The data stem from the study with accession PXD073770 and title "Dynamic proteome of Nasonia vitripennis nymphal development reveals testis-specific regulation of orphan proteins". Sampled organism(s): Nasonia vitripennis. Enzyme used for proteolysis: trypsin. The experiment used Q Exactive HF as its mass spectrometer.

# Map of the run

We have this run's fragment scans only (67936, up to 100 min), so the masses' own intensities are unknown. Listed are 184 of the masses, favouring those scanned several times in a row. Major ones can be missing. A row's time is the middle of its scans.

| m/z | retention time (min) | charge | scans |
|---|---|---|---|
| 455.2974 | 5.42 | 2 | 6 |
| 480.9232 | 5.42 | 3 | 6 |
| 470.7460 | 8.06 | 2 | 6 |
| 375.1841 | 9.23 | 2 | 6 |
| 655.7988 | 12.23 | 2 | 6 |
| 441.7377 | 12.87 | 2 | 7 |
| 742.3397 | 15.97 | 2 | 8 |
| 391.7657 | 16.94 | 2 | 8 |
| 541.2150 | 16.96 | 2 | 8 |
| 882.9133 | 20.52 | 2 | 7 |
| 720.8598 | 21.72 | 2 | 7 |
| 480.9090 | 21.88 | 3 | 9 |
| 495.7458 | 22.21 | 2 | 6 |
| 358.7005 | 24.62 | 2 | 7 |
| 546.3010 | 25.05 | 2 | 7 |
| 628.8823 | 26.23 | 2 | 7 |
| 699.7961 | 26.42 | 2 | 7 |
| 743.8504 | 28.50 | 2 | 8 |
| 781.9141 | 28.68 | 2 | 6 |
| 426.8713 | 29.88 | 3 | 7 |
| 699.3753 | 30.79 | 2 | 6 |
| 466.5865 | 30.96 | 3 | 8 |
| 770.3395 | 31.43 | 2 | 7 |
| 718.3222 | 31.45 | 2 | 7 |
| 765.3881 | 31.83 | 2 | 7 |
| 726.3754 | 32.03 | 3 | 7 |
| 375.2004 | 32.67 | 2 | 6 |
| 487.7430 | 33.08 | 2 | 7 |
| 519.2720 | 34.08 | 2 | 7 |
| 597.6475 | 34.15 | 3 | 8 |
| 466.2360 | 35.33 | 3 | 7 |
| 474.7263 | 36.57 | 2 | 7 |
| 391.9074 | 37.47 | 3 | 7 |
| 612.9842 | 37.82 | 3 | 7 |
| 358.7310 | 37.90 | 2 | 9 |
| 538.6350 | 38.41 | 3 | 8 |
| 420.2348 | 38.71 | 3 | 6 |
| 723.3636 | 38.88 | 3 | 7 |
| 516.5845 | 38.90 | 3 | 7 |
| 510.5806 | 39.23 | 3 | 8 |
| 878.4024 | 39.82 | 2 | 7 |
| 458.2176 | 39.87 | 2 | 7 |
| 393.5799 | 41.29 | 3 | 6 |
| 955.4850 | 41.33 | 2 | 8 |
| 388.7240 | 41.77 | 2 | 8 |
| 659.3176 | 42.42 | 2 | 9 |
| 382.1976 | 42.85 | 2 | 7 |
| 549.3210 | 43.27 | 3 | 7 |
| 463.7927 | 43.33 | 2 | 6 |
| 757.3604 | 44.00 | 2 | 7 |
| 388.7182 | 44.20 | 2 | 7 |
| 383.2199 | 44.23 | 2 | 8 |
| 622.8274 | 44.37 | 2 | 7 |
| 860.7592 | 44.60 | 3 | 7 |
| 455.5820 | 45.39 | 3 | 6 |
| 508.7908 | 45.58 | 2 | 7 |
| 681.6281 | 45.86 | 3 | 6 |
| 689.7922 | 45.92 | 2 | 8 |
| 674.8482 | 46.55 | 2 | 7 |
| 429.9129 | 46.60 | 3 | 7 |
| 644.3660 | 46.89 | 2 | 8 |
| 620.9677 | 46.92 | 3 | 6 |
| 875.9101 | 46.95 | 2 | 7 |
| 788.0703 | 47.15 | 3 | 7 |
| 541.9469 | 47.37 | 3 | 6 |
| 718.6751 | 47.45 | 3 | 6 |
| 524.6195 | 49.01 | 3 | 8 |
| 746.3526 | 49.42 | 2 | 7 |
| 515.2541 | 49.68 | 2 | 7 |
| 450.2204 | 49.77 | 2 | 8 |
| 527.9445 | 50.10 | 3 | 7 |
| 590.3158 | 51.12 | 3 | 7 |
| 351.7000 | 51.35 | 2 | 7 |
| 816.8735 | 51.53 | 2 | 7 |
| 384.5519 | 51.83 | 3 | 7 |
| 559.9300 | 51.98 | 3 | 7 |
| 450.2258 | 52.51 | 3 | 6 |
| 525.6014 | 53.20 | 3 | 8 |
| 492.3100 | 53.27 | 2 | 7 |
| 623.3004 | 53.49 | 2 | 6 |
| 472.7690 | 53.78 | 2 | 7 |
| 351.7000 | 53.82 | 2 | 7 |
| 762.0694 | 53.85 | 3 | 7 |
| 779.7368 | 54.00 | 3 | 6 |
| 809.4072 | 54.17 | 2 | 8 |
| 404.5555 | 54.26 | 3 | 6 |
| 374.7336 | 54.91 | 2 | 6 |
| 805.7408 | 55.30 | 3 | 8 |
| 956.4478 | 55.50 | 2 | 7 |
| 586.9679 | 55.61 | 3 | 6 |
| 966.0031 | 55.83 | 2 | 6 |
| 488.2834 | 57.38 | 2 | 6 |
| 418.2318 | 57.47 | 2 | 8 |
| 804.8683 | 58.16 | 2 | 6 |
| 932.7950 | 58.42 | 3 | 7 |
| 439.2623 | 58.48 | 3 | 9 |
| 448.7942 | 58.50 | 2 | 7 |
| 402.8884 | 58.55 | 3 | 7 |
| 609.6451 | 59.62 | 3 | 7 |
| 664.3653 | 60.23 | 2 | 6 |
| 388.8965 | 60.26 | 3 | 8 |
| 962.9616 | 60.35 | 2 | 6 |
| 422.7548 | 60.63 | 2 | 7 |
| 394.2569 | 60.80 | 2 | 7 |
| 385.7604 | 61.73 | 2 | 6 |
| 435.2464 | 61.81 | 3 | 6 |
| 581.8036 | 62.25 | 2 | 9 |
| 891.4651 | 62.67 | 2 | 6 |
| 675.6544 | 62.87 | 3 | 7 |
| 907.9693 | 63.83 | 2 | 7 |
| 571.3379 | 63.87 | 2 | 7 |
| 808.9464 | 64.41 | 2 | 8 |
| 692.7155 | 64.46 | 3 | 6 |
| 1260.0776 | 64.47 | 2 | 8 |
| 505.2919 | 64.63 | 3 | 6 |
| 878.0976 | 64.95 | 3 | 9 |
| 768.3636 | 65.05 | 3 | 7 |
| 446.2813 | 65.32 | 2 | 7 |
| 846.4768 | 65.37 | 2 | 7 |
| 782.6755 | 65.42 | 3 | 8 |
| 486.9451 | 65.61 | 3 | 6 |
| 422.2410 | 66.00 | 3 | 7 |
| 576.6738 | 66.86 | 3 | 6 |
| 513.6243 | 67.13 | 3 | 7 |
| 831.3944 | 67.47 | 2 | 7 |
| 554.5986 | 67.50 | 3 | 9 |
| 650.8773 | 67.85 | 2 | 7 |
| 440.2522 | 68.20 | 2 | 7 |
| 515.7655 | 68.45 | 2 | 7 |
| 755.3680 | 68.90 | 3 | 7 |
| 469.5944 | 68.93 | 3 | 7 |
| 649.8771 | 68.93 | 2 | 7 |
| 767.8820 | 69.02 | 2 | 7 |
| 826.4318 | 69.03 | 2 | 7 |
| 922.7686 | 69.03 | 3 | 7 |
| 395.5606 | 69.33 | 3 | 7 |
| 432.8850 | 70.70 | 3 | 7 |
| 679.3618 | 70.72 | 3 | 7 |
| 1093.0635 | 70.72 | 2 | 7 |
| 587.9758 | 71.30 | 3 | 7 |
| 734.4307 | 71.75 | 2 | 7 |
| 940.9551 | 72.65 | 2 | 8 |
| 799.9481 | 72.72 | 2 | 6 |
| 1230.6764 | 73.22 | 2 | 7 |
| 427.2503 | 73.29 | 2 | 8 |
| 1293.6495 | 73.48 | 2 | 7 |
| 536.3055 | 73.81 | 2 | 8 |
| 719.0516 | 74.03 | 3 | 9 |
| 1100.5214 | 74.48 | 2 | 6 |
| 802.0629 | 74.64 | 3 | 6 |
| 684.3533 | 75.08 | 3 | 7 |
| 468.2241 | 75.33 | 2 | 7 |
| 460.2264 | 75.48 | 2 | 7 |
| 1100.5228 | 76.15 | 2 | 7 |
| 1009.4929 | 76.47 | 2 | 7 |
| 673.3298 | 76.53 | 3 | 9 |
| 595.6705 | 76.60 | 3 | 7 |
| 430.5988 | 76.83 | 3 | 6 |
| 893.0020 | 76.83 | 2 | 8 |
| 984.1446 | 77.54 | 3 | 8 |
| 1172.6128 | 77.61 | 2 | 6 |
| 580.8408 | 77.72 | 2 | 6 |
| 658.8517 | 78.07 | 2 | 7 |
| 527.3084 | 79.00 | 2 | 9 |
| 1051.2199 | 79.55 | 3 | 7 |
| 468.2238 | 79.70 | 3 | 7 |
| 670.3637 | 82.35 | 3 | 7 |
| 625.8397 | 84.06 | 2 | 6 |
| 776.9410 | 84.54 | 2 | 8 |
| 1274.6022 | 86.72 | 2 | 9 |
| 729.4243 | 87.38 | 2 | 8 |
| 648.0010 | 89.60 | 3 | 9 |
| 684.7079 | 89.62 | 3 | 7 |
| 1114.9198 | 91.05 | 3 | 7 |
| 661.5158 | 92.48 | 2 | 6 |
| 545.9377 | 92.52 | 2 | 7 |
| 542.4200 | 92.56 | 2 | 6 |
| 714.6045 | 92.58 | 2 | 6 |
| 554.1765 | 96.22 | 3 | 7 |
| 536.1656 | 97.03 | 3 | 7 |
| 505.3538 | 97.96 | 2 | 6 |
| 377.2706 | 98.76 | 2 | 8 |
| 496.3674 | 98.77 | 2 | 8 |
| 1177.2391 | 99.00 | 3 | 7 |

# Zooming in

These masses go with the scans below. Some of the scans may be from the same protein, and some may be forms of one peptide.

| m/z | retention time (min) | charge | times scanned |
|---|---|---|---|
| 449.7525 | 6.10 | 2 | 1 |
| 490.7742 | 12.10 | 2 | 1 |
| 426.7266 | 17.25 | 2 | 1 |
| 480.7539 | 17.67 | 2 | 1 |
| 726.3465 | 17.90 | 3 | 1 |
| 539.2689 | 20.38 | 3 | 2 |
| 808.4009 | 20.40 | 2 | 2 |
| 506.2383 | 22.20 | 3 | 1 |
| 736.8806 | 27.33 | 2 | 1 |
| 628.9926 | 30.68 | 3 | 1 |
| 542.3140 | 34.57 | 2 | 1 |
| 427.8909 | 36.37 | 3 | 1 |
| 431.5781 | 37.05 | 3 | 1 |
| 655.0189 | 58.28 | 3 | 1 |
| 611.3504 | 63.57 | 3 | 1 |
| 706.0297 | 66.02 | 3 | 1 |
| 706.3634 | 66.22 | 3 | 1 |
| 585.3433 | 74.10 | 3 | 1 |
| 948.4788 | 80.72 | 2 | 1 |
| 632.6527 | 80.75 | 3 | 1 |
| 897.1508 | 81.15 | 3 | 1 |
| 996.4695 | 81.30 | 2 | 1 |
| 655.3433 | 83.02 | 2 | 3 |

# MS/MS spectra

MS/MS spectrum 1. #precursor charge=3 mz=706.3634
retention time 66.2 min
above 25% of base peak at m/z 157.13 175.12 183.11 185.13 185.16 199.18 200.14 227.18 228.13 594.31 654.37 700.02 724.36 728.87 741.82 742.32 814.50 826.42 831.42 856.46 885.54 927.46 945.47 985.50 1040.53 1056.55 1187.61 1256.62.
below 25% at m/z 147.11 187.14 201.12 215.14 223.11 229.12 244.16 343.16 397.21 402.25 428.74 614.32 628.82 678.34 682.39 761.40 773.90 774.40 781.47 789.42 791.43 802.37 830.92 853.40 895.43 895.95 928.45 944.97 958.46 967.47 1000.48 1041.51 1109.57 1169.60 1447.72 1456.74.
Sequence: QVVENVSDFLEPNKDLNR via the M+1 peak (high)
Source protein: 5'-nucleotidase domain-containing protein 3 (100122283, A0A7M7HDP8)
Fragment annotation: 856.46 y7, 200.14 a2, 724.36 y12^2, 985.50 y8, 228.13 b2, 175.12 y1, 700.02 parent-H2O^3, 945.47 y16^2 13C, 831.42 y14^2 13C, 944.97 y16^2, 428.74 y7^2, 895.43 y15^2, 853.40 b8-H2O, 830.92 y14^2, 1447.72 y12, 614.32 y10-H2O^2, 402.25 y3, 774.40 y13^2 13C, 1000.48 b9-H2O, 343.16 int(VEN), 773.90 y13^2

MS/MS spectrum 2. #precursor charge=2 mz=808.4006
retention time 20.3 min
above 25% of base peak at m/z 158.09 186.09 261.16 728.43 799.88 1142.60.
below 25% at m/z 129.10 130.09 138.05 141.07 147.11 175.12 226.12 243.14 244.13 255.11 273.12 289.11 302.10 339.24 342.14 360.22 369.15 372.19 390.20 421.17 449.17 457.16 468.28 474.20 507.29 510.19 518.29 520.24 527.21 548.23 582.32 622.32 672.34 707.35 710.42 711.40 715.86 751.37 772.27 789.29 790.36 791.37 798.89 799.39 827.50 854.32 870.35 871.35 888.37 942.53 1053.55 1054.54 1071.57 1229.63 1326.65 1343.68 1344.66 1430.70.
Sequence: NASNSAEDVPIKENK (high)
Source protein: NADH dehydrogenase [ubiquinone] iron-sulfur protein 3, mitochondrial (100121574, A0A7M6UP25)
Fragment annotation: 728.43 y6, 261.16 y2, 186.09 b2, 799.88 parent-NH3^2, 158.09 a2, 1142.60 y10, 799.39 parent-H2O^2, 518.29 y4, 1071.57 y9, 827.50 y7, 715.86 y13^2, 129.10 y1-H2O, 942.53 y8, 1229.63 y11, 711.40 y6-NH3, 1343.68 y12, 372.19 y3-H2O, 390.20 y3, 1430.70 y13, 789.29 b8, 339.24 int(PIK), 255.11 b3-H2O, 273.12 b3, 289.11 int(SNS), 871.35 b9-NH3, 710.42 y6-H2O, 474.20 b5, 369.15 b4-H2O, 888.37 b9, 468.28 int(PIKE), 147.11 y1, 672.34 y12^2, 1053.55 y9-H2O, 707.35 y13-NH3^2, 772.27 b8-NH3, 244.13 y2-NH3, 457.16 b5-NH3, 870.35 b9-H2O, 751.37 y14^2, 527.21 b6-H2O, 582.32 int(PIKEN), 1054.54 y9-NH3, 243.14 y2-H2O, 130.09 y1-NH3, 1326.65 y12-NH3

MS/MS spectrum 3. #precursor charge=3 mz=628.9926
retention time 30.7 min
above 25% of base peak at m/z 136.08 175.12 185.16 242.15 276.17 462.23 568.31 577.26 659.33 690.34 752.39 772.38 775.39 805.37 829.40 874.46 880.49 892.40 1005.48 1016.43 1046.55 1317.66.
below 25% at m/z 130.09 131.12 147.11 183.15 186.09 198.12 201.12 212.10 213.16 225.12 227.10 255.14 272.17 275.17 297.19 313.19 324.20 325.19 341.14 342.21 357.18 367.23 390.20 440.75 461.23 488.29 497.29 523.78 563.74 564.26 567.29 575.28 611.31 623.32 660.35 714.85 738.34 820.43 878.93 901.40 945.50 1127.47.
Sequence: KVNPEPSKLSDLDGETR (high)
Source protein: Nuclear migration protein nudC (100114153, A0A7M7IMM4)
Fragment annotation: 892.40 y8, 659.33 y12^2, 1005.48 y9, 462.23 y4, 772.38 y14^2, 690.34 y6, 829.40 y15^2, 577.26 y5, 175.12 y1, 805.37 y7, 276.17 y2, 568.31 b5, 1317.66 y12, 880.49 b8, 752.39 b7, 342.21 b3, 325.19 b3-NH3, 313.19 int(PSK), 623.32 parent-NH3^3, 878.93 y16^2, 497.29 b9^2, 324.20 b3-H2O, 341.14 int(NPE), 227.10 int(PE), 714.85 y13-H2O^2, 212.10 int(NP), 488.29 b9-H2O^2, 201.12 int(LS), 567.29 y10^2

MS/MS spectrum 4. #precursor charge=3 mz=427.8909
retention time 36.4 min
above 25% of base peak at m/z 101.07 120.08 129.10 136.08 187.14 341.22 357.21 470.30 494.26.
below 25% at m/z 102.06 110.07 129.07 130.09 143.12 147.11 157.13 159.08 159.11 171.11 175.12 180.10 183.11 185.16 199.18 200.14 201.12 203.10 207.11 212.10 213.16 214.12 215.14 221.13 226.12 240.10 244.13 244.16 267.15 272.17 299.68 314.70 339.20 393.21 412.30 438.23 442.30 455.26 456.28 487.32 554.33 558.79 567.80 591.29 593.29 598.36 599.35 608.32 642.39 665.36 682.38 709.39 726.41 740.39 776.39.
Sequence: FFTEESRPLR (fairly high)
Source protein: 5'-nucleotidase domain-containing protein 3 (100122283, A0A7M7HDP8)
Fragment annotation: 120.08 imm(F), 494.26 y8^2, 567.80 y9^2, 267.15 a2, 175.12 y1, 314.70 y5^2, 558.79 y9-H2O^2, 740.39 y6-NH3, 102.06 imm(E)

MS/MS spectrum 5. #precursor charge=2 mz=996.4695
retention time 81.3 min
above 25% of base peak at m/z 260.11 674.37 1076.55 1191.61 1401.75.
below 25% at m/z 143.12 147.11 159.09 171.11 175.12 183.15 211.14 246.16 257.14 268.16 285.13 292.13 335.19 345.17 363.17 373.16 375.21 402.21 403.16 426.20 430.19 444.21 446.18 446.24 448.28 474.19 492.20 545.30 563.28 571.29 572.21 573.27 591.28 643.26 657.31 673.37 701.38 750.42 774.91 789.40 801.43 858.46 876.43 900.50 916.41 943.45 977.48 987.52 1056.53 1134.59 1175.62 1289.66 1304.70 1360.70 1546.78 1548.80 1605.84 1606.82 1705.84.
Sequence: MQWWANVVTSDPEISTK (fairly high)
Source protein: Nuclear migration protein nudC (100114153, A0A7M7IMM4)
Fragment annotation: 674.37 y6, 1076.55 y10, 260.11 b2, 977.48 y9, 1360.70 y13, 446.18 b3, 1289.66 y12, 1175.62 y11, 335.19 y3, 159.09 imm(W), 876.43 y8, 1546.78 y14, 916.41 b7, 789.40 y7, 448.28 y4, 147.11 y1

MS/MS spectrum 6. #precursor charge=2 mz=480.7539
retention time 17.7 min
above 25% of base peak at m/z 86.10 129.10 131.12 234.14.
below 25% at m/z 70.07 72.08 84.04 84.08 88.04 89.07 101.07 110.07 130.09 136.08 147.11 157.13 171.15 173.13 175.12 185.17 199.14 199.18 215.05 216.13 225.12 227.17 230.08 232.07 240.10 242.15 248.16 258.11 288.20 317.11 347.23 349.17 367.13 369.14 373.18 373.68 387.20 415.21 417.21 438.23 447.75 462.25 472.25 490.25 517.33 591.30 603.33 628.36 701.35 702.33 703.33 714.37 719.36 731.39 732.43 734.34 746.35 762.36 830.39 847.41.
Sequence: LQQELDSK (high)
Source protein: Nuclear migration protein nudC (100114153, A0A7M7IMM4)
Fragment annotation: 86.10 imm(L/I), 129.10 y1-H2O, 234.14 y2, 242.15 b2, 719.36 y6, 147.11 y1, 702.33 y6-NH3, 84.08 imm(K-NH3), 701.35 y6-H2O, 130.09 y1-NH3, 225.12 b2-NH3, 349.17 y3, 101.07 imm(Q), 830.39 y7-NH3, 591.30 y5, 88.04 imm(D), 462.25 y4, 415.21 y7-H2O^2, 240.10 int(QE-H2O), 216.13 y2-H2O, 84.04 imm(E-H2O), 258.11 int(QE), 847.41 y7

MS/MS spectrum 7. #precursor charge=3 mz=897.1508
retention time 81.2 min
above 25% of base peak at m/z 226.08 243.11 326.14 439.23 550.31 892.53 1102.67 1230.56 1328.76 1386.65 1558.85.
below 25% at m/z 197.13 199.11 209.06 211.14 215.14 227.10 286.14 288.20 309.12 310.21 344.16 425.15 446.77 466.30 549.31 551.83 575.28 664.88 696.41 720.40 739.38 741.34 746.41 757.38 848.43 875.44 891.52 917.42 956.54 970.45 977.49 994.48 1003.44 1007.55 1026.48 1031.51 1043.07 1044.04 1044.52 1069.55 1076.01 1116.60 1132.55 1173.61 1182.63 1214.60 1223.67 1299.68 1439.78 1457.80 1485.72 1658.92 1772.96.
Sequence: NQTIFAAGLDVTEPEPLPVGHELLK via the M+1 peak (high)
Source protein: Glyoxylate reductase/hydroxypyruvate reductase (A0A7M6W5J7)
Fragment annotation: 1328.76 y12, 892.53 y8, 243.11 b2, 326.14 b3-H2O, 1102.67 y10, 439.23 b4-H2O, 1558.85 y14, 226.08 b2-NH3, 1116.60 y21^2, 344.16 b3, 664.88 y12^2, 310.21 int(LPV), 696.41 y6, 1043.07 y20^2, 446.77 y8^2, 227.10 int(EP), 1457.80 y13, 1223.67 y23^2, 1007.55 y19^2, 1439.78 y13-H2O, 197.13 int(PV), 551.83 y10^2, 1772.96 y16, 211.14 int(PL), 720.40 y13-H2O^2, 286.14 int(GLD), 215.14 int(TI), 199.11 int(EP-CO), 1214.60 b12-NH3, 1031.51 b10

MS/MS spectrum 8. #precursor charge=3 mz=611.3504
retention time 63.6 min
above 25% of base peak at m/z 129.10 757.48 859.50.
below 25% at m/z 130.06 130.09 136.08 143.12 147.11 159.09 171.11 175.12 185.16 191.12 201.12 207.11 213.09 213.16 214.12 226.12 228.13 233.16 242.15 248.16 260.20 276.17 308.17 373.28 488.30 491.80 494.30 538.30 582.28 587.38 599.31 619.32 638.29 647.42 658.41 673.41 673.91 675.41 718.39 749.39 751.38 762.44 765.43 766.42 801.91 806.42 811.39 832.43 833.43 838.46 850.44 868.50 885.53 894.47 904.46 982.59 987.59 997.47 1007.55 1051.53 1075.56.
Sequence: VLVAHNDTPQVAVDLLK (high)
Source protein: Glyoxylate reductase/hydroxypyruvate reductase (A0A7M6W5J7)
Fragment annotation: 129.10 y1-H2O, 757.48 y7, 658.41 y6, 185.16 a2, 850.44 b8, 833.43 b8-NH3, 213.16 b2, 147.11 y1, 491.80 y9^2, 587.38 y5, 982.59 y9, 1075.56 b10, 260.20 y2, 832.43 b8-H2O, 130.09 y1-NH3, 885.53 y8, 749.39 b7, 868.50 y8-NH3, 488.30 y4, 373.28 y3, 308.17 int(VAH)
Another precursor seems to contribute: KNENLPDWYSQVITK, 3+, precursor 612.32. Ions: 248.16 y2, 599.31 b5, 811.39 b7, 838.46 y7, 997.47 b8

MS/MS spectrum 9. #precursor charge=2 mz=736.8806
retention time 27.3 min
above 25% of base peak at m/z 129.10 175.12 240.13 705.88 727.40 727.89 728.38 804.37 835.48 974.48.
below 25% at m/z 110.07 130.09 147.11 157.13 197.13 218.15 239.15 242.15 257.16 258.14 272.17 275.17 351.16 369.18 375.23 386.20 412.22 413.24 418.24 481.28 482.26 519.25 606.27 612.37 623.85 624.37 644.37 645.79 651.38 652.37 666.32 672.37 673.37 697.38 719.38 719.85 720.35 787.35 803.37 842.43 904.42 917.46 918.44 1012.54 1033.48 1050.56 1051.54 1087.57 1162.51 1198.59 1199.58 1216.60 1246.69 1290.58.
Sequence: QKELGLPTSDEQK (high)
Source protein: Nuclear migration protein nudC (100114153, A0A7M7IMM4)
Fragment annotation: 804.37 y7, 728.38 parent-NH3^2, 129.10 y1-H2O, 727.89 parent-H2O^2, 974.48 y9, 240.13 b2-NH3, 239.15 b2-H2O, 386.20 b3, 651.38 b6-H2O, 1216.60 y11, 1087.57 y10, 652.37 b6-NH3, 147.11 y1, 482.26 b4-NH3, 369.18 b3-NH3, 130.09 y1-NH3, 917.46 y8, 275.17 y2, 257.16 b2, 606.27 y5, 258.14 y2-NH3, 1051.54 b10-H2O, 519.25 y4, 413.24 int(ELGL), 1199.58 y11-NH3, 1198.59 b11, 787.35 y7-NH3, 481.28 b4-H2O
Another precursor seems to contribute: ALGAEETHFQSER, 2+, precursor 737.85. Ions: 175.12 y1, 242.15 b3, 666.32 y5, 803.37 y6, 904.42 y7, 1162.51 y9

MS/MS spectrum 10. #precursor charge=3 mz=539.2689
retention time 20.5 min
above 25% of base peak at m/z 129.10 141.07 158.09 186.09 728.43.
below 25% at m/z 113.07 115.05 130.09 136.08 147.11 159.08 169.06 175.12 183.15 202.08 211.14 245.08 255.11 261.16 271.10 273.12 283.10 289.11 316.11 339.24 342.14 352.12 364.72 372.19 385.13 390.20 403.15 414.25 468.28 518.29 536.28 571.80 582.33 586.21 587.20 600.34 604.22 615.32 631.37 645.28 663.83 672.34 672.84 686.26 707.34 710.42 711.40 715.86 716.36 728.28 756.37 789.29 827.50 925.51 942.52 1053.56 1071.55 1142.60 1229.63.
Same neutral mass as scan 2, at another charge and at about the same time. Recurring here: scan 2's y6, y7, y8, y9, y10, y11, y12^2 and y13^2.
Sequence: NASNSAEDVPIKENK (high)
Source protein: NADH dehydrogenase [ubiquinone] iron-sulfur protein 3, mitochondrial (100121574, A0A7M6UP25)
Fragment annotation: 728.43 y6, 158.09 a2, 186.09 b2, 141.07 int(AS-H2O), 129.10 y1-H2O, 202.08 int(SN), 364.72 y6^2, 942.52 y8, 261.16 y2, 1071.55 y9, 518.29 y4, 827.50 y7, 716.36 y13^2 13C, 715.86 y13^2, 711.40 y6-NH3, 390.20 y3, 615.32 y11^2, 147.11 y1, 245.08 int(ED), 468.28 int(PIKE), 414.25 y7^2, 169.06 b2-NH3, 339.24 int(PIK), 1142.60 y10, 707.34 y13-NH3^2, 273.12 b3, 571.80 y10^2, 403.15 int(SAED), 159.08 int(AS), 255.11 b3-H2O, 289.11 int(SNS), 183.15 int(PI-CO), 1229.63 y11, 316.11 int(AED), 672.84 y12^2 13C, 130.09 y1-NH3, 672.34 y12^2, 582.33 int(PIKEN), 1053.56 y9-H2O, 536.28 y9^2, 631.37 y5, 789.29 b8, 663.83 y12-NH3^2, 271.10 int(SNS-H2O), 710.42 y6-H2O, 372.19 y3-H2O, 925.51 y8-NH3, 211.14 int(PI)

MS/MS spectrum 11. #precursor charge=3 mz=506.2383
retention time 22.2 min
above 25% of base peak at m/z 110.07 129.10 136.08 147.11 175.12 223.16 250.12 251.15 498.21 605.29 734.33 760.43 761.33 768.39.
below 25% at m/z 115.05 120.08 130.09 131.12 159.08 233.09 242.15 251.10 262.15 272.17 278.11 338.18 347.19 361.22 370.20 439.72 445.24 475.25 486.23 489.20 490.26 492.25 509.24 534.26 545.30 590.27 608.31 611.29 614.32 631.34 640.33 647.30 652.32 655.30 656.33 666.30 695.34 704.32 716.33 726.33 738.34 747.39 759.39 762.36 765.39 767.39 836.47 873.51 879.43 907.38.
Sequence: KTDFYTGGGDGAAEK (fairly high)
Source protein: Nuclear migration protein nudC (100114153, A0A7M7IMM4)
Fragment annotation: 136.08 imm(Y), 129.10 y1-H2O, 147.11 y1, 704.32 y8, 130.09 y1-NH3, 475.25 y5, 647.30 y7, 492.25 b4, 655.30 b5, 120.08 imm(F), 347.19 y3, 590.27 y6, 738.34 b6-H2O

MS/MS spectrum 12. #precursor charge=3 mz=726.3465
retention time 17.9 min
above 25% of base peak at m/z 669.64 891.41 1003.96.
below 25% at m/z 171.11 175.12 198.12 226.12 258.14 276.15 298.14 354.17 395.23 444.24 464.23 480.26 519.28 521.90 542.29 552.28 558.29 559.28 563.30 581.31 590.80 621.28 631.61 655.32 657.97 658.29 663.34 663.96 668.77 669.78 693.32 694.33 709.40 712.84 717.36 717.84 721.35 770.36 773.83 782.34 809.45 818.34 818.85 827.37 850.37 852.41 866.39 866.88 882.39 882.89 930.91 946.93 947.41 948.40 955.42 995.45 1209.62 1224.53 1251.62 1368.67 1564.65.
Sequence: VAPQQNDDESREHINPAEK (high)
Source protein: RNA helicase (A0A7M7QBS9)
Fragment annotation: 669.64 y17^3, 891.41 y15^2, 1003.96 y17^2, 882.89 y15-NH3^2, 827.37 y14^2, 444.24 y4, 955.42 y16^2, 946.93 y16-NH3^2, 171.11 b2, 882.39 y15-H2O^2, 655.32 y11^2, 590.80 y10^2, 693.32 y18^3, 558.29 y5, 818.85 y14-NH3^2, 354.17 int(PQQ), 712.84 y12^2, 995.45 y17-NH3^2, 276.15 y2, 850.37 b8-H2O, 298.14 int(PAE), 770.36 y13^2, 258.14 y2-H2O

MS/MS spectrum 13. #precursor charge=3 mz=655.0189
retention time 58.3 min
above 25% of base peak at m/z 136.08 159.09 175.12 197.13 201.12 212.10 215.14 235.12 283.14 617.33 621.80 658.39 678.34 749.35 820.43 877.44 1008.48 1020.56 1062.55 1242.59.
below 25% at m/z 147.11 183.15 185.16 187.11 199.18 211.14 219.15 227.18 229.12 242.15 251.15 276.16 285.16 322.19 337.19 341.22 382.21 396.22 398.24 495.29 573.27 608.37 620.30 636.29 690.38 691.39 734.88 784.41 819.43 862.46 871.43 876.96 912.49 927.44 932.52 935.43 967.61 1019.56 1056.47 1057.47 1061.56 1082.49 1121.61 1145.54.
Sequence: LPNAVIIPHMGSQTVETR (high)
Source protein: Glyoxylate reductase/hydroxypyruvate reductase (A0A7M6W5J7)
Fragment annotation: 621.80 y11^2, 1242.59 y11, 877.44 y8, 1008.48 y9, 283.14 int(PNA), 175.12 y1, 678.34 y12^2, 617.33 y17^3, 285.16 int(NAV), 183.15 a2, 734.88 y13^2, 382.21 int(PNAV), 784.41 y14^2, 276.16 y2, 495.29 b5, 211.14 b2, 608.37 b6, 573.27 y10^2, 398.24 int(NAVI), 876.96 y16^2, 396.22 b4, 1145.54 y10

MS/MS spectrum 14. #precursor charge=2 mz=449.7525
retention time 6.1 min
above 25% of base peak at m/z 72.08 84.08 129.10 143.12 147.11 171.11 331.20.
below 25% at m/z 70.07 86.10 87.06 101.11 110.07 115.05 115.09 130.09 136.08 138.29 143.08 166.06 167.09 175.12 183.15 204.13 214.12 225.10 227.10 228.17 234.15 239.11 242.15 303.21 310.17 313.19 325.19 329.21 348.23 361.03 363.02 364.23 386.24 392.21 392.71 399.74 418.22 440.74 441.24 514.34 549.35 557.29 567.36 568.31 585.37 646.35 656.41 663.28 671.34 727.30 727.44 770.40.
Sequence: KVNPEPSK (high)
Source protein: Nuclear migration protein nudC (100114153, A0A7M7IMM4)
Fragment annotation: 129.10 y1-H2O, 84.08 imm(K-NH3), 72.08 imm(V), 147.11 y1, 331.20 y3, 130.09 y1-NH3, 557.29 y5, 671.34 y6, 441.24 parent-NH3^2, 70.07 imm(P), 101.11 a1, 87.06 imm(N), 325.19 b3-NH3, 568.31 b5, 234.15 y2, 440.74 parent-H2O^2, 770.40 y7, 313.19 y3-H2O, 228.17 b2

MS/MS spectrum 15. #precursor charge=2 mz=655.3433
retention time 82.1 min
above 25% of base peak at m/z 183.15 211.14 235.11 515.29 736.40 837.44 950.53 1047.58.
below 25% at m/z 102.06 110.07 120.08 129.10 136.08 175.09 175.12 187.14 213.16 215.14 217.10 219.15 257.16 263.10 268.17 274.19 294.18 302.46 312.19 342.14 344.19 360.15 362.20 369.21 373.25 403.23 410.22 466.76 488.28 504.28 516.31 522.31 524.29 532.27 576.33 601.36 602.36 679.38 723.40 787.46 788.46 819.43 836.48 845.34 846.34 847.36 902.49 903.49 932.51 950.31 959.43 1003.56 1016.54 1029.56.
Sequence: DFPLTGYIEVR (high)
Source protein: NADH dehydrogenase [ubiquinone] iron-sulfur protein 3, mitochondrial (100121574, A0A7M6UP25)
Fragment annotation: 837.44 y7, 183.15 int(PL-CO), 235.11 a2, 736.40 y6, 1047.58 y9, 211.14 int(PL), 950.53 y8, 515.29 y9-H2O^2, 524.29 y9^2, 274.19 y2, 312.19 int(PLT), 516.31 y4, 263.10 b2, 120.08 imm(F), 175.12 y1, 679.38 y5, 360.15 b3, 403.23 y3, 294.18 int(PLT-H2O), 215.14 int(LT), 932.51 y8-H2O, 532.27 int(PLTGY), 819.43 y7-H2O, 369.21 int(PLTG), 136.08 imm(Y), 466.76 y8-H2O^2, 102.06 imm(E), 257.16 y2-NH3, 342.14 b3-H2O, 410.22 y7-H2O^2, 187.14 int(LT-CO), 1029.56 y9-H2O

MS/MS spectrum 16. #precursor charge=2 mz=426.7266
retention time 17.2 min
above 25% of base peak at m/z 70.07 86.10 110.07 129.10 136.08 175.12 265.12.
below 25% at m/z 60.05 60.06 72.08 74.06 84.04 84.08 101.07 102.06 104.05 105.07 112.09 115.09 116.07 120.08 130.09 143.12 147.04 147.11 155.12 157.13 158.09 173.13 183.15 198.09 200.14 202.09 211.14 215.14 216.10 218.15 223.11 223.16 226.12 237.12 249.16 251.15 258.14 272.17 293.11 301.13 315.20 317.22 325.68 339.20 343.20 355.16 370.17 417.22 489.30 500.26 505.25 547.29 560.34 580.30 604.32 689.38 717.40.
Sequence: YEATAVAK (high)
Source protein: Nuclear migration protein nudC (100114153, A0A7M7IMM4)
Fragment annotation: 136.08 imm(Y), 129.10 y1-H2O, 265.12 a2, 560.34 y6, 84.08 imm(K-NH3), 72.08 imm(V), 147.11 y1, 218.15 y2, 74.06 imm(T), 293.11 b2, 130.09 y1-NH3, 102.06 imm(E), 689.38 y7, 84.04 imm(E-H2O), 489.30 y5, 343.20 int(ATAV), 317.22 y3, 200.14 y2-H2O

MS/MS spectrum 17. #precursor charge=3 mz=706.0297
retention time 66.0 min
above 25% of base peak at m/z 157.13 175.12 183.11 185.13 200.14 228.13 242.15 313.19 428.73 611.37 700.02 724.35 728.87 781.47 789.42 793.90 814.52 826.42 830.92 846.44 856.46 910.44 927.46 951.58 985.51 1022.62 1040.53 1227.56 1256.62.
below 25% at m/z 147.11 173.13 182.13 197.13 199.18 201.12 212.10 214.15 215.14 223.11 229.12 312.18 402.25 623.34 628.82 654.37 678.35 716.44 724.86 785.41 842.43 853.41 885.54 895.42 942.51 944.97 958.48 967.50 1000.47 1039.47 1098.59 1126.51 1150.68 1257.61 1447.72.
Sequence: QVVENVSDFLEPNKDLNR (high)
Source protein: 5'-nucleotidase domain-containing protein 3 (100122283, A0A7M7HDP8)
Fragment annotation: 856.46 y7, 175.12 y1, 200.14 a2, 228.13 b2, 985.51 y8, 428.73 y7^2, 700.02 parent-H2O^3, 830.92 y14^2, 853.41 b8-H2O, 944.97 y16^2, 967.50 y8-H2O, 1098.59 y9, 623.34 y10^2, 402.25 y3, 1447.72 y12, 1000.47 b9-H2O
Another precursor seems to contribute: ALQINPNSEQAGIGLSLVHR, 3+, precursor 706.39. Ions: 185.13 b2, 312.18 y2, 313.19 b3, 611.37 y5, 781.47 y7, 951.58 y9

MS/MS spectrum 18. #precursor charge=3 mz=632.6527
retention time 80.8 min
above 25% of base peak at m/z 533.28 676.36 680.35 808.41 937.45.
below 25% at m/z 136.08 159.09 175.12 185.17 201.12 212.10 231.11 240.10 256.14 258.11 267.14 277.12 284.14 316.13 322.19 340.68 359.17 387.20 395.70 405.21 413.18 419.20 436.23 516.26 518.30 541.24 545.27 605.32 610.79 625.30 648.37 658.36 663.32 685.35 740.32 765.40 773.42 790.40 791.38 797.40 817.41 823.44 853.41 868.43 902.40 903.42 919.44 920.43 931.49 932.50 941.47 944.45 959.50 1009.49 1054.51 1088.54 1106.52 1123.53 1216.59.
Sequence: KFELSAPWEQFPNFR (high)
Source protein: NADH dehydrogenase [ubiquinone] iron-sulfur protein 3, mitochondrial (100121574, A0A7M6UP25)
Fragment annotation: 533.28 y4, 676.36 b6, 680.35 y5, 808.41 y6, 937.45 y7, 284.14 int(PW), 959.50 b8, 159.09 imm(W), 267.14 y4^2, 413.18 int(PWE), 791.38 y6-NH3, 256.14 int(PW-CO), 658.36 b6-H2O, 516.26 y4-NH3, 1088.54 b9, 773.42 b7, 175.12 y1, 436.23 y3, 1216.59 b10, 240.10 int(EQ-H2O), 919.44 y7-H2O, 541.24 int(PWEQ), 920.43 y7-NH3, 1123.53 y8, 648.37 a6, 212.10 int(PN), 322.19 y2, 605.32 b5, 518.30 b4, 405.21 b3, 419.20 y3-NH3, 610.79 y9^2, 387.20 b3-H2O, 201.12 int(LS), 258.11 int(EQ), 359.17 int(FPN), 663.32 y5-NH3, 277.12 int(FE), 340.68 y5^2, 316.13 int(WE)
Another precursor seems to contribute: ALDKEQMAGVLDAMFEK, 3+, precursor 632.65. Ions: 625.30 y5, 685.35 b6, 740.32 y6, 853.41 y7, 944.45 b9, 1009.49 y9

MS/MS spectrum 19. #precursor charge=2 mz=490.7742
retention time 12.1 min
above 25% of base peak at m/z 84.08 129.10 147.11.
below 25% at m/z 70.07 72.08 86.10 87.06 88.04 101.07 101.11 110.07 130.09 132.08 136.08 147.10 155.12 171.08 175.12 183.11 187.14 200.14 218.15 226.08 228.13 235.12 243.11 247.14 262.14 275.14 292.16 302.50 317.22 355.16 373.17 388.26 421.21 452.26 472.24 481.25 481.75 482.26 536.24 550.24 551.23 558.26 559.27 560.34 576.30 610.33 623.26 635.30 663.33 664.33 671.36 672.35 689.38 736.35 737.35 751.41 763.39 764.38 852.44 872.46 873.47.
Relative to scan 16, the neutral mass is about 128.10 Da heavier. Shared peaks include that scan's y1, y2, y3, y6 and y7. Shifted by that mass: scan 16's b2 to 421.21 (b3 here).
Sequence: KYEATAVAK (high)
Source protein: Nuclear migration protein nudC (100114153, A0A7M7IMM4)
Fragment annotation: 129.10 y1-H2O, 84.08 imm(K-NH3), 147.11 y1, 689.38 y7, 852.44 y8, 200.14 y2-H2O, 218.15 y2, 482.26 parent-NH3^2, 130.09 y1-NH3, 72.08 imm(V), 101.11 a1, 664.33 b6, 560.34 y6, 317.22 y3, 763.39 b7, 275.14 b2-NH3, 671.36 y7-H2O, 136.08 imm(Y), 292.16 b2, 672.35 y7-NH3, 388.26 y4, 421.21 b3

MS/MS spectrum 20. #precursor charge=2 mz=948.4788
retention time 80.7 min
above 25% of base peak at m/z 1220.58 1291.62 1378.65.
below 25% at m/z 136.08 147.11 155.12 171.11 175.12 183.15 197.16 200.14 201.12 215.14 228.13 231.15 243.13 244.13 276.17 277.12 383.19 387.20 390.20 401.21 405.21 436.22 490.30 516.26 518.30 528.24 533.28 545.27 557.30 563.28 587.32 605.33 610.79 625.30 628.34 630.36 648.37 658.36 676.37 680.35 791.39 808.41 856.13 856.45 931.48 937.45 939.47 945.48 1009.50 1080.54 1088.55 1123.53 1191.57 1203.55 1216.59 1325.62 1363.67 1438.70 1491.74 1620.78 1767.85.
Same neutral mass as scan 18, in a different charge state and at about the same time. The peaks in common include that scan's b10, y1, y4, y5, y6, y7, y8 and y9^2.
Sequence: KFELSAPWEQFPNFR (high)
Source protein: NADH dehydrogenase [ubiquinone] iron-sulfur protein 3, mitochondrial (100121574, A0A7M6UP25)
Fragment annotation: 1220.58 y9, 1378.65 y11, 1291.62 y10, 676.37 b6, 533.28 y4, 1491.74 y12, 1620.78 y13, 175.12 y1, 808.41 y6, 680.35 y5, 518.30 b4, 658.36 b6-H2O, 405.21 b3, 387.20 b3-H2O, 937.45 y7, 277.12 int(FE), 1767.85 y14, 648.37 a6, 939.47 parent-H2O^2, 490.30 a4, 605.33 b5, 276.17 b2, 1123.53 y8, 610.79 y9^2, 201.12 int(LS), 516.26 y4-NH3, 243.13 int(EL), 390.20 int(FEL), 1203.55 y9-NH3, 1216.59 b10, 215.14 int(EL-CO), 587.32 b5-H2O, 1363.67 b11, 1088.55 b9
Another precursor seems to contribute: ALDKEQMAGVLDAMFEK, 2+, precursor 948.46. Ions: 147.11 y1, 557.30 b5, 625.30 y5, 1009.50 y9, 1080.54 y10

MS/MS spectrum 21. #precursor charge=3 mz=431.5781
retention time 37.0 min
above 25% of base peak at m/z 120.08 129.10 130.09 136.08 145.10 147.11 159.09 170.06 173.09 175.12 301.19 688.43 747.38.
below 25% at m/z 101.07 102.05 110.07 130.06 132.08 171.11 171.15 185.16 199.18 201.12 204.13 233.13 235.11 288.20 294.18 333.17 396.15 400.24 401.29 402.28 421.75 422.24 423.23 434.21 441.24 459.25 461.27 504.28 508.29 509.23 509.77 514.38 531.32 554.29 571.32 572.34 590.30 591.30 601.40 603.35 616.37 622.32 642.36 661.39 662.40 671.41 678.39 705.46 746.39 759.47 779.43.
Sequence: IEEHIVIGTPGK (high)
Source protein: RNA helicase (A0A7M7QBS9)
Fragment annotation: 129.10 y1-H2O, 301.19 y3, 147.11 y1, 130.09 y1-NH3, 110.07 imm(H), 572.34 y6, 102.05 imm(E), 509.23 b4, 622.32 b5, 671.41 y7, 459.25 y5, 204.13 y2, 441.24 y5-H2O, 461.27 y9^2
Another precursor seems to contribute: TASSIILR, 2+, precursor 430.76. Ions: 173.09 b2, 175.12 y1, 288.20 y2, 401.29 y3, 601.40 y5, 688.43 y6, 759.47 y7

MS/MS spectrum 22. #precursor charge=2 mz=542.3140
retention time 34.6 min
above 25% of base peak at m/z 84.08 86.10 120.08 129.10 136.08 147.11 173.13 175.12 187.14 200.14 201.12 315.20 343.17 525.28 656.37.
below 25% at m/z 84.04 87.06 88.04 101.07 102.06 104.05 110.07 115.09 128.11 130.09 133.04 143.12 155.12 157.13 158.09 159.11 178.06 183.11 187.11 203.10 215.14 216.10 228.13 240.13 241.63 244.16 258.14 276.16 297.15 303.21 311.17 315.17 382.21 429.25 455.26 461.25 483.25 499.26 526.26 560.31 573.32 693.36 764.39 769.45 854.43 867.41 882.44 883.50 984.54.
Sequence: VTNLNINPAK (high)
Source protein: RNA helicase (A0A7M7QBS9)
Fragment annotation: 86.10 imm(L/I), 129.10 y1-H2O, 173.13 a2, 84.08 imm(K-NH3), 201.12 b2, 315.20 y3, 200.14 y2-H2O, 656.37 y6, 147.11 y1, 883.50 y8, 130.09 y1-NH3, 183.11 b2-H2O, 429.25 y4, 769.45 y7, 87.06 imm(N), 297.15 b3-H2O, 455.26 int(NLNI), 984.54 y9, 315.17 b3

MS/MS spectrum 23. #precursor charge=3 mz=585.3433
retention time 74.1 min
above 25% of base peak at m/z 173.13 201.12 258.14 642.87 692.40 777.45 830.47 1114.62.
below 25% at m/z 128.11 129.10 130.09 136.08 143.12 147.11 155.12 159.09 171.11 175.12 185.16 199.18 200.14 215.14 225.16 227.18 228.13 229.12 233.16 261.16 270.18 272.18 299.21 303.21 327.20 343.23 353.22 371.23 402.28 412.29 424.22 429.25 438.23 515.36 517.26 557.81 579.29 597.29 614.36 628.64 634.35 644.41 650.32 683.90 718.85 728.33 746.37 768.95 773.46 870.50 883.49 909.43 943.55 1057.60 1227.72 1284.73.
Sequence: TVGIVGLGNIGEEIVKR (high)
Source protein: Glyoxylate reductase/hydroxypyruvate reductase (A0A7M6W5J7)
Fragment annotation: 173.13 a2, 830.47 y7, 692.40 y13^2, 201.12 b2, 642.87 y12^2, 777.45 y15^2, 1114.62 y10, 258.14 b3, 143.12 int(GI-CO), 557.81 y10^2, 175.12 y1, 171.11 int(GI), 1284.73 y12, 943.55 y8, 343.23 a4, 327.20 int(GIVG), 614.36 y11^2, 1057.60 y9, 644.41 y5, 270.18 int(VGI), 371.23 b4, 303.21 y2, 228.13 int(NI), 402.28 y3, 515.36 y4, 768.95 y15-NH3^2, 353.22 b4-H2O, 200.14 int(NI-CO), 634.35 y12-NH3^2

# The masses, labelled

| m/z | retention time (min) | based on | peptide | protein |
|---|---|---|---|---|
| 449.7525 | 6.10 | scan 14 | KVNPEPSK | Nuclear migration protein nudC (A0A7M7IMM4) |
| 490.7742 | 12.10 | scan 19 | KYEATAVAK | Nuclear migration protein nudC (A0A7M7IMM4) |
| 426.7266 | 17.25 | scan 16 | YEATAVAK | Nuclear migration protein nudC (A0A7M7IMM4) |
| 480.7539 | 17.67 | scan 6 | LQQELDSK | Nuclear migration protein nudC (A0A7M7IMM4) |
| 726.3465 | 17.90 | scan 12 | VAPQQNDDESREHINPAEK | RNA helicase (A0A7M7QBS9) |
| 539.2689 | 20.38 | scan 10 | NASNSAEDVPIKENK | NADH dehydrogenase [ubiquinone] iron-sulfur protein 3, mitochondrial (A0A7M6UP25) |
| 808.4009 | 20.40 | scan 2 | NASNSAEDVPIKENK | NADH dehydrogenase [ubiquinone] iron-sulfur protein 3, mitochondrial (A0A7M6UP25) |
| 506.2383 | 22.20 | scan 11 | KTDFYTGGGDGAAEK | Nuclear migration protein nudC (A0A7M7IMM4) |
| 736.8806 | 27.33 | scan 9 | QKELGLPTSDEQK | Nuclear migration protein nudC (A0A7M7IMM4) |
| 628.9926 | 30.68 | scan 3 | KVNPEPSKLSDLDGETR | Nuclear migration protein nudC (A0A7M7IMM4) |
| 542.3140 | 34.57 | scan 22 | VTNLNINPAK | RNA helicase (A0A7M7QBS9) |
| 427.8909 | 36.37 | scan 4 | FFTEESRPLR | 5'-nucleotidase domain-containing protein 3 (A0A7M7HDP8) |
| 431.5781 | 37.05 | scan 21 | IEEHIVIGTPGK | RNA helicase (A0A7M7QBS9) |
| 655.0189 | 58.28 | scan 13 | LPNAVIIPHMGSQTVETR | Glyoxylate reductase/hydroxypyruvate reductase (A0A7M6W5J7) |
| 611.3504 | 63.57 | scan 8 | VLVAHNDTPQVAVDLLK | Glyoxylate reductase/hydroxypyruvate reductase (A0A7M6W5J7) |
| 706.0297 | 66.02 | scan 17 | QVVENVSDFLEPNKDLNR | 5'-nucleotidase domain-containing protein 3 (A0A7M7HDP8) |
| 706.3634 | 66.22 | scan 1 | QVVENVSDFLEPNKDLNR via the M+1 peak | 5'-nucleotidase domain-containing protein 3 (A0A7M7HDP8) |
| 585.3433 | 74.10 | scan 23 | TVGIVGLGNIGEEIVKR | Glyoxylate reductase/hydroxypyruvate reductase (A0A7M6W5J7) |
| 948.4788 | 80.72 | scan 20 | KFELSAPWEQFPNFR | NADH dehydrogenase [ubiquinone] iron-sulfur protein 3, mitochondrial (A0A7M6UP25) |
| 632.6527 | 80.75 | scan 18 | KFELSAPWEQFPNFR | NADH dehydrogenase [ubiquinone] iron-sulfur protein 3, mitochondrial (A0A7M6UP25) |
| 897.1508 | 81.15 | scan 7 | NQTIFAAGLDVTEPEPLPVGHELLK via the M+1 peak | Glyoxylate reductase/hydroxypyruvate reductase (A0A7M6W5J7) |
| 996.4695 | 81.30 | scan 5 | MQWWANVVTSDPEISTK | Nuclear migration protein nudC (A0A7M7IMM4) |
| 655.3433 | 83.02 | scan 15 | DFPLTGYIEVR | NADH dehydrogenase [ubiquinone] iron-sulfur protein 3, mitochondrial (A0A7M6UP25) |

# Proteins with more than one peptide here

- Scans 1, 4 and 17: 2 peptides of 5'-nucleotidase domain-containing protein 3 (100122283, A0A7M7HDP8). These scans cover residues 257-274 and 325-334 of its 524 residues.
- Scans 2, 10, 15, 18 and 20: 3 peptides of NADH dehydrogenase [ubiquinone] iron-sulfur protein 3, mitochondrial (100121574, A0A7M6UP25). These scans cover residues 204-214 and 235-264 of its 264 residues.
- Scans 3, 5, 6, 9, 11, 14, 16 and 19: 8 peptides of Nuclear migration protein nudC (100114153, A0A7M7IMM4). These scans cover residues 37-51, 59-67, 117-124, 257-290 and 302-314 of its 337 residues.
- Scans 7, 8, 13 and 23: 4 peptides of Glyoxylate reductase/hydroxypyruvate reductase (A0A7M6W5J7). These scans cover residues 7-23, 148-164 and 252-294 of its 318 residues.
- Scans 12, 21 and 22: 3 peptides of RNA helicase (A0A7M7QBS9). These scans cover residues 22-31, 38-56 and 206-217 of its 476 residues.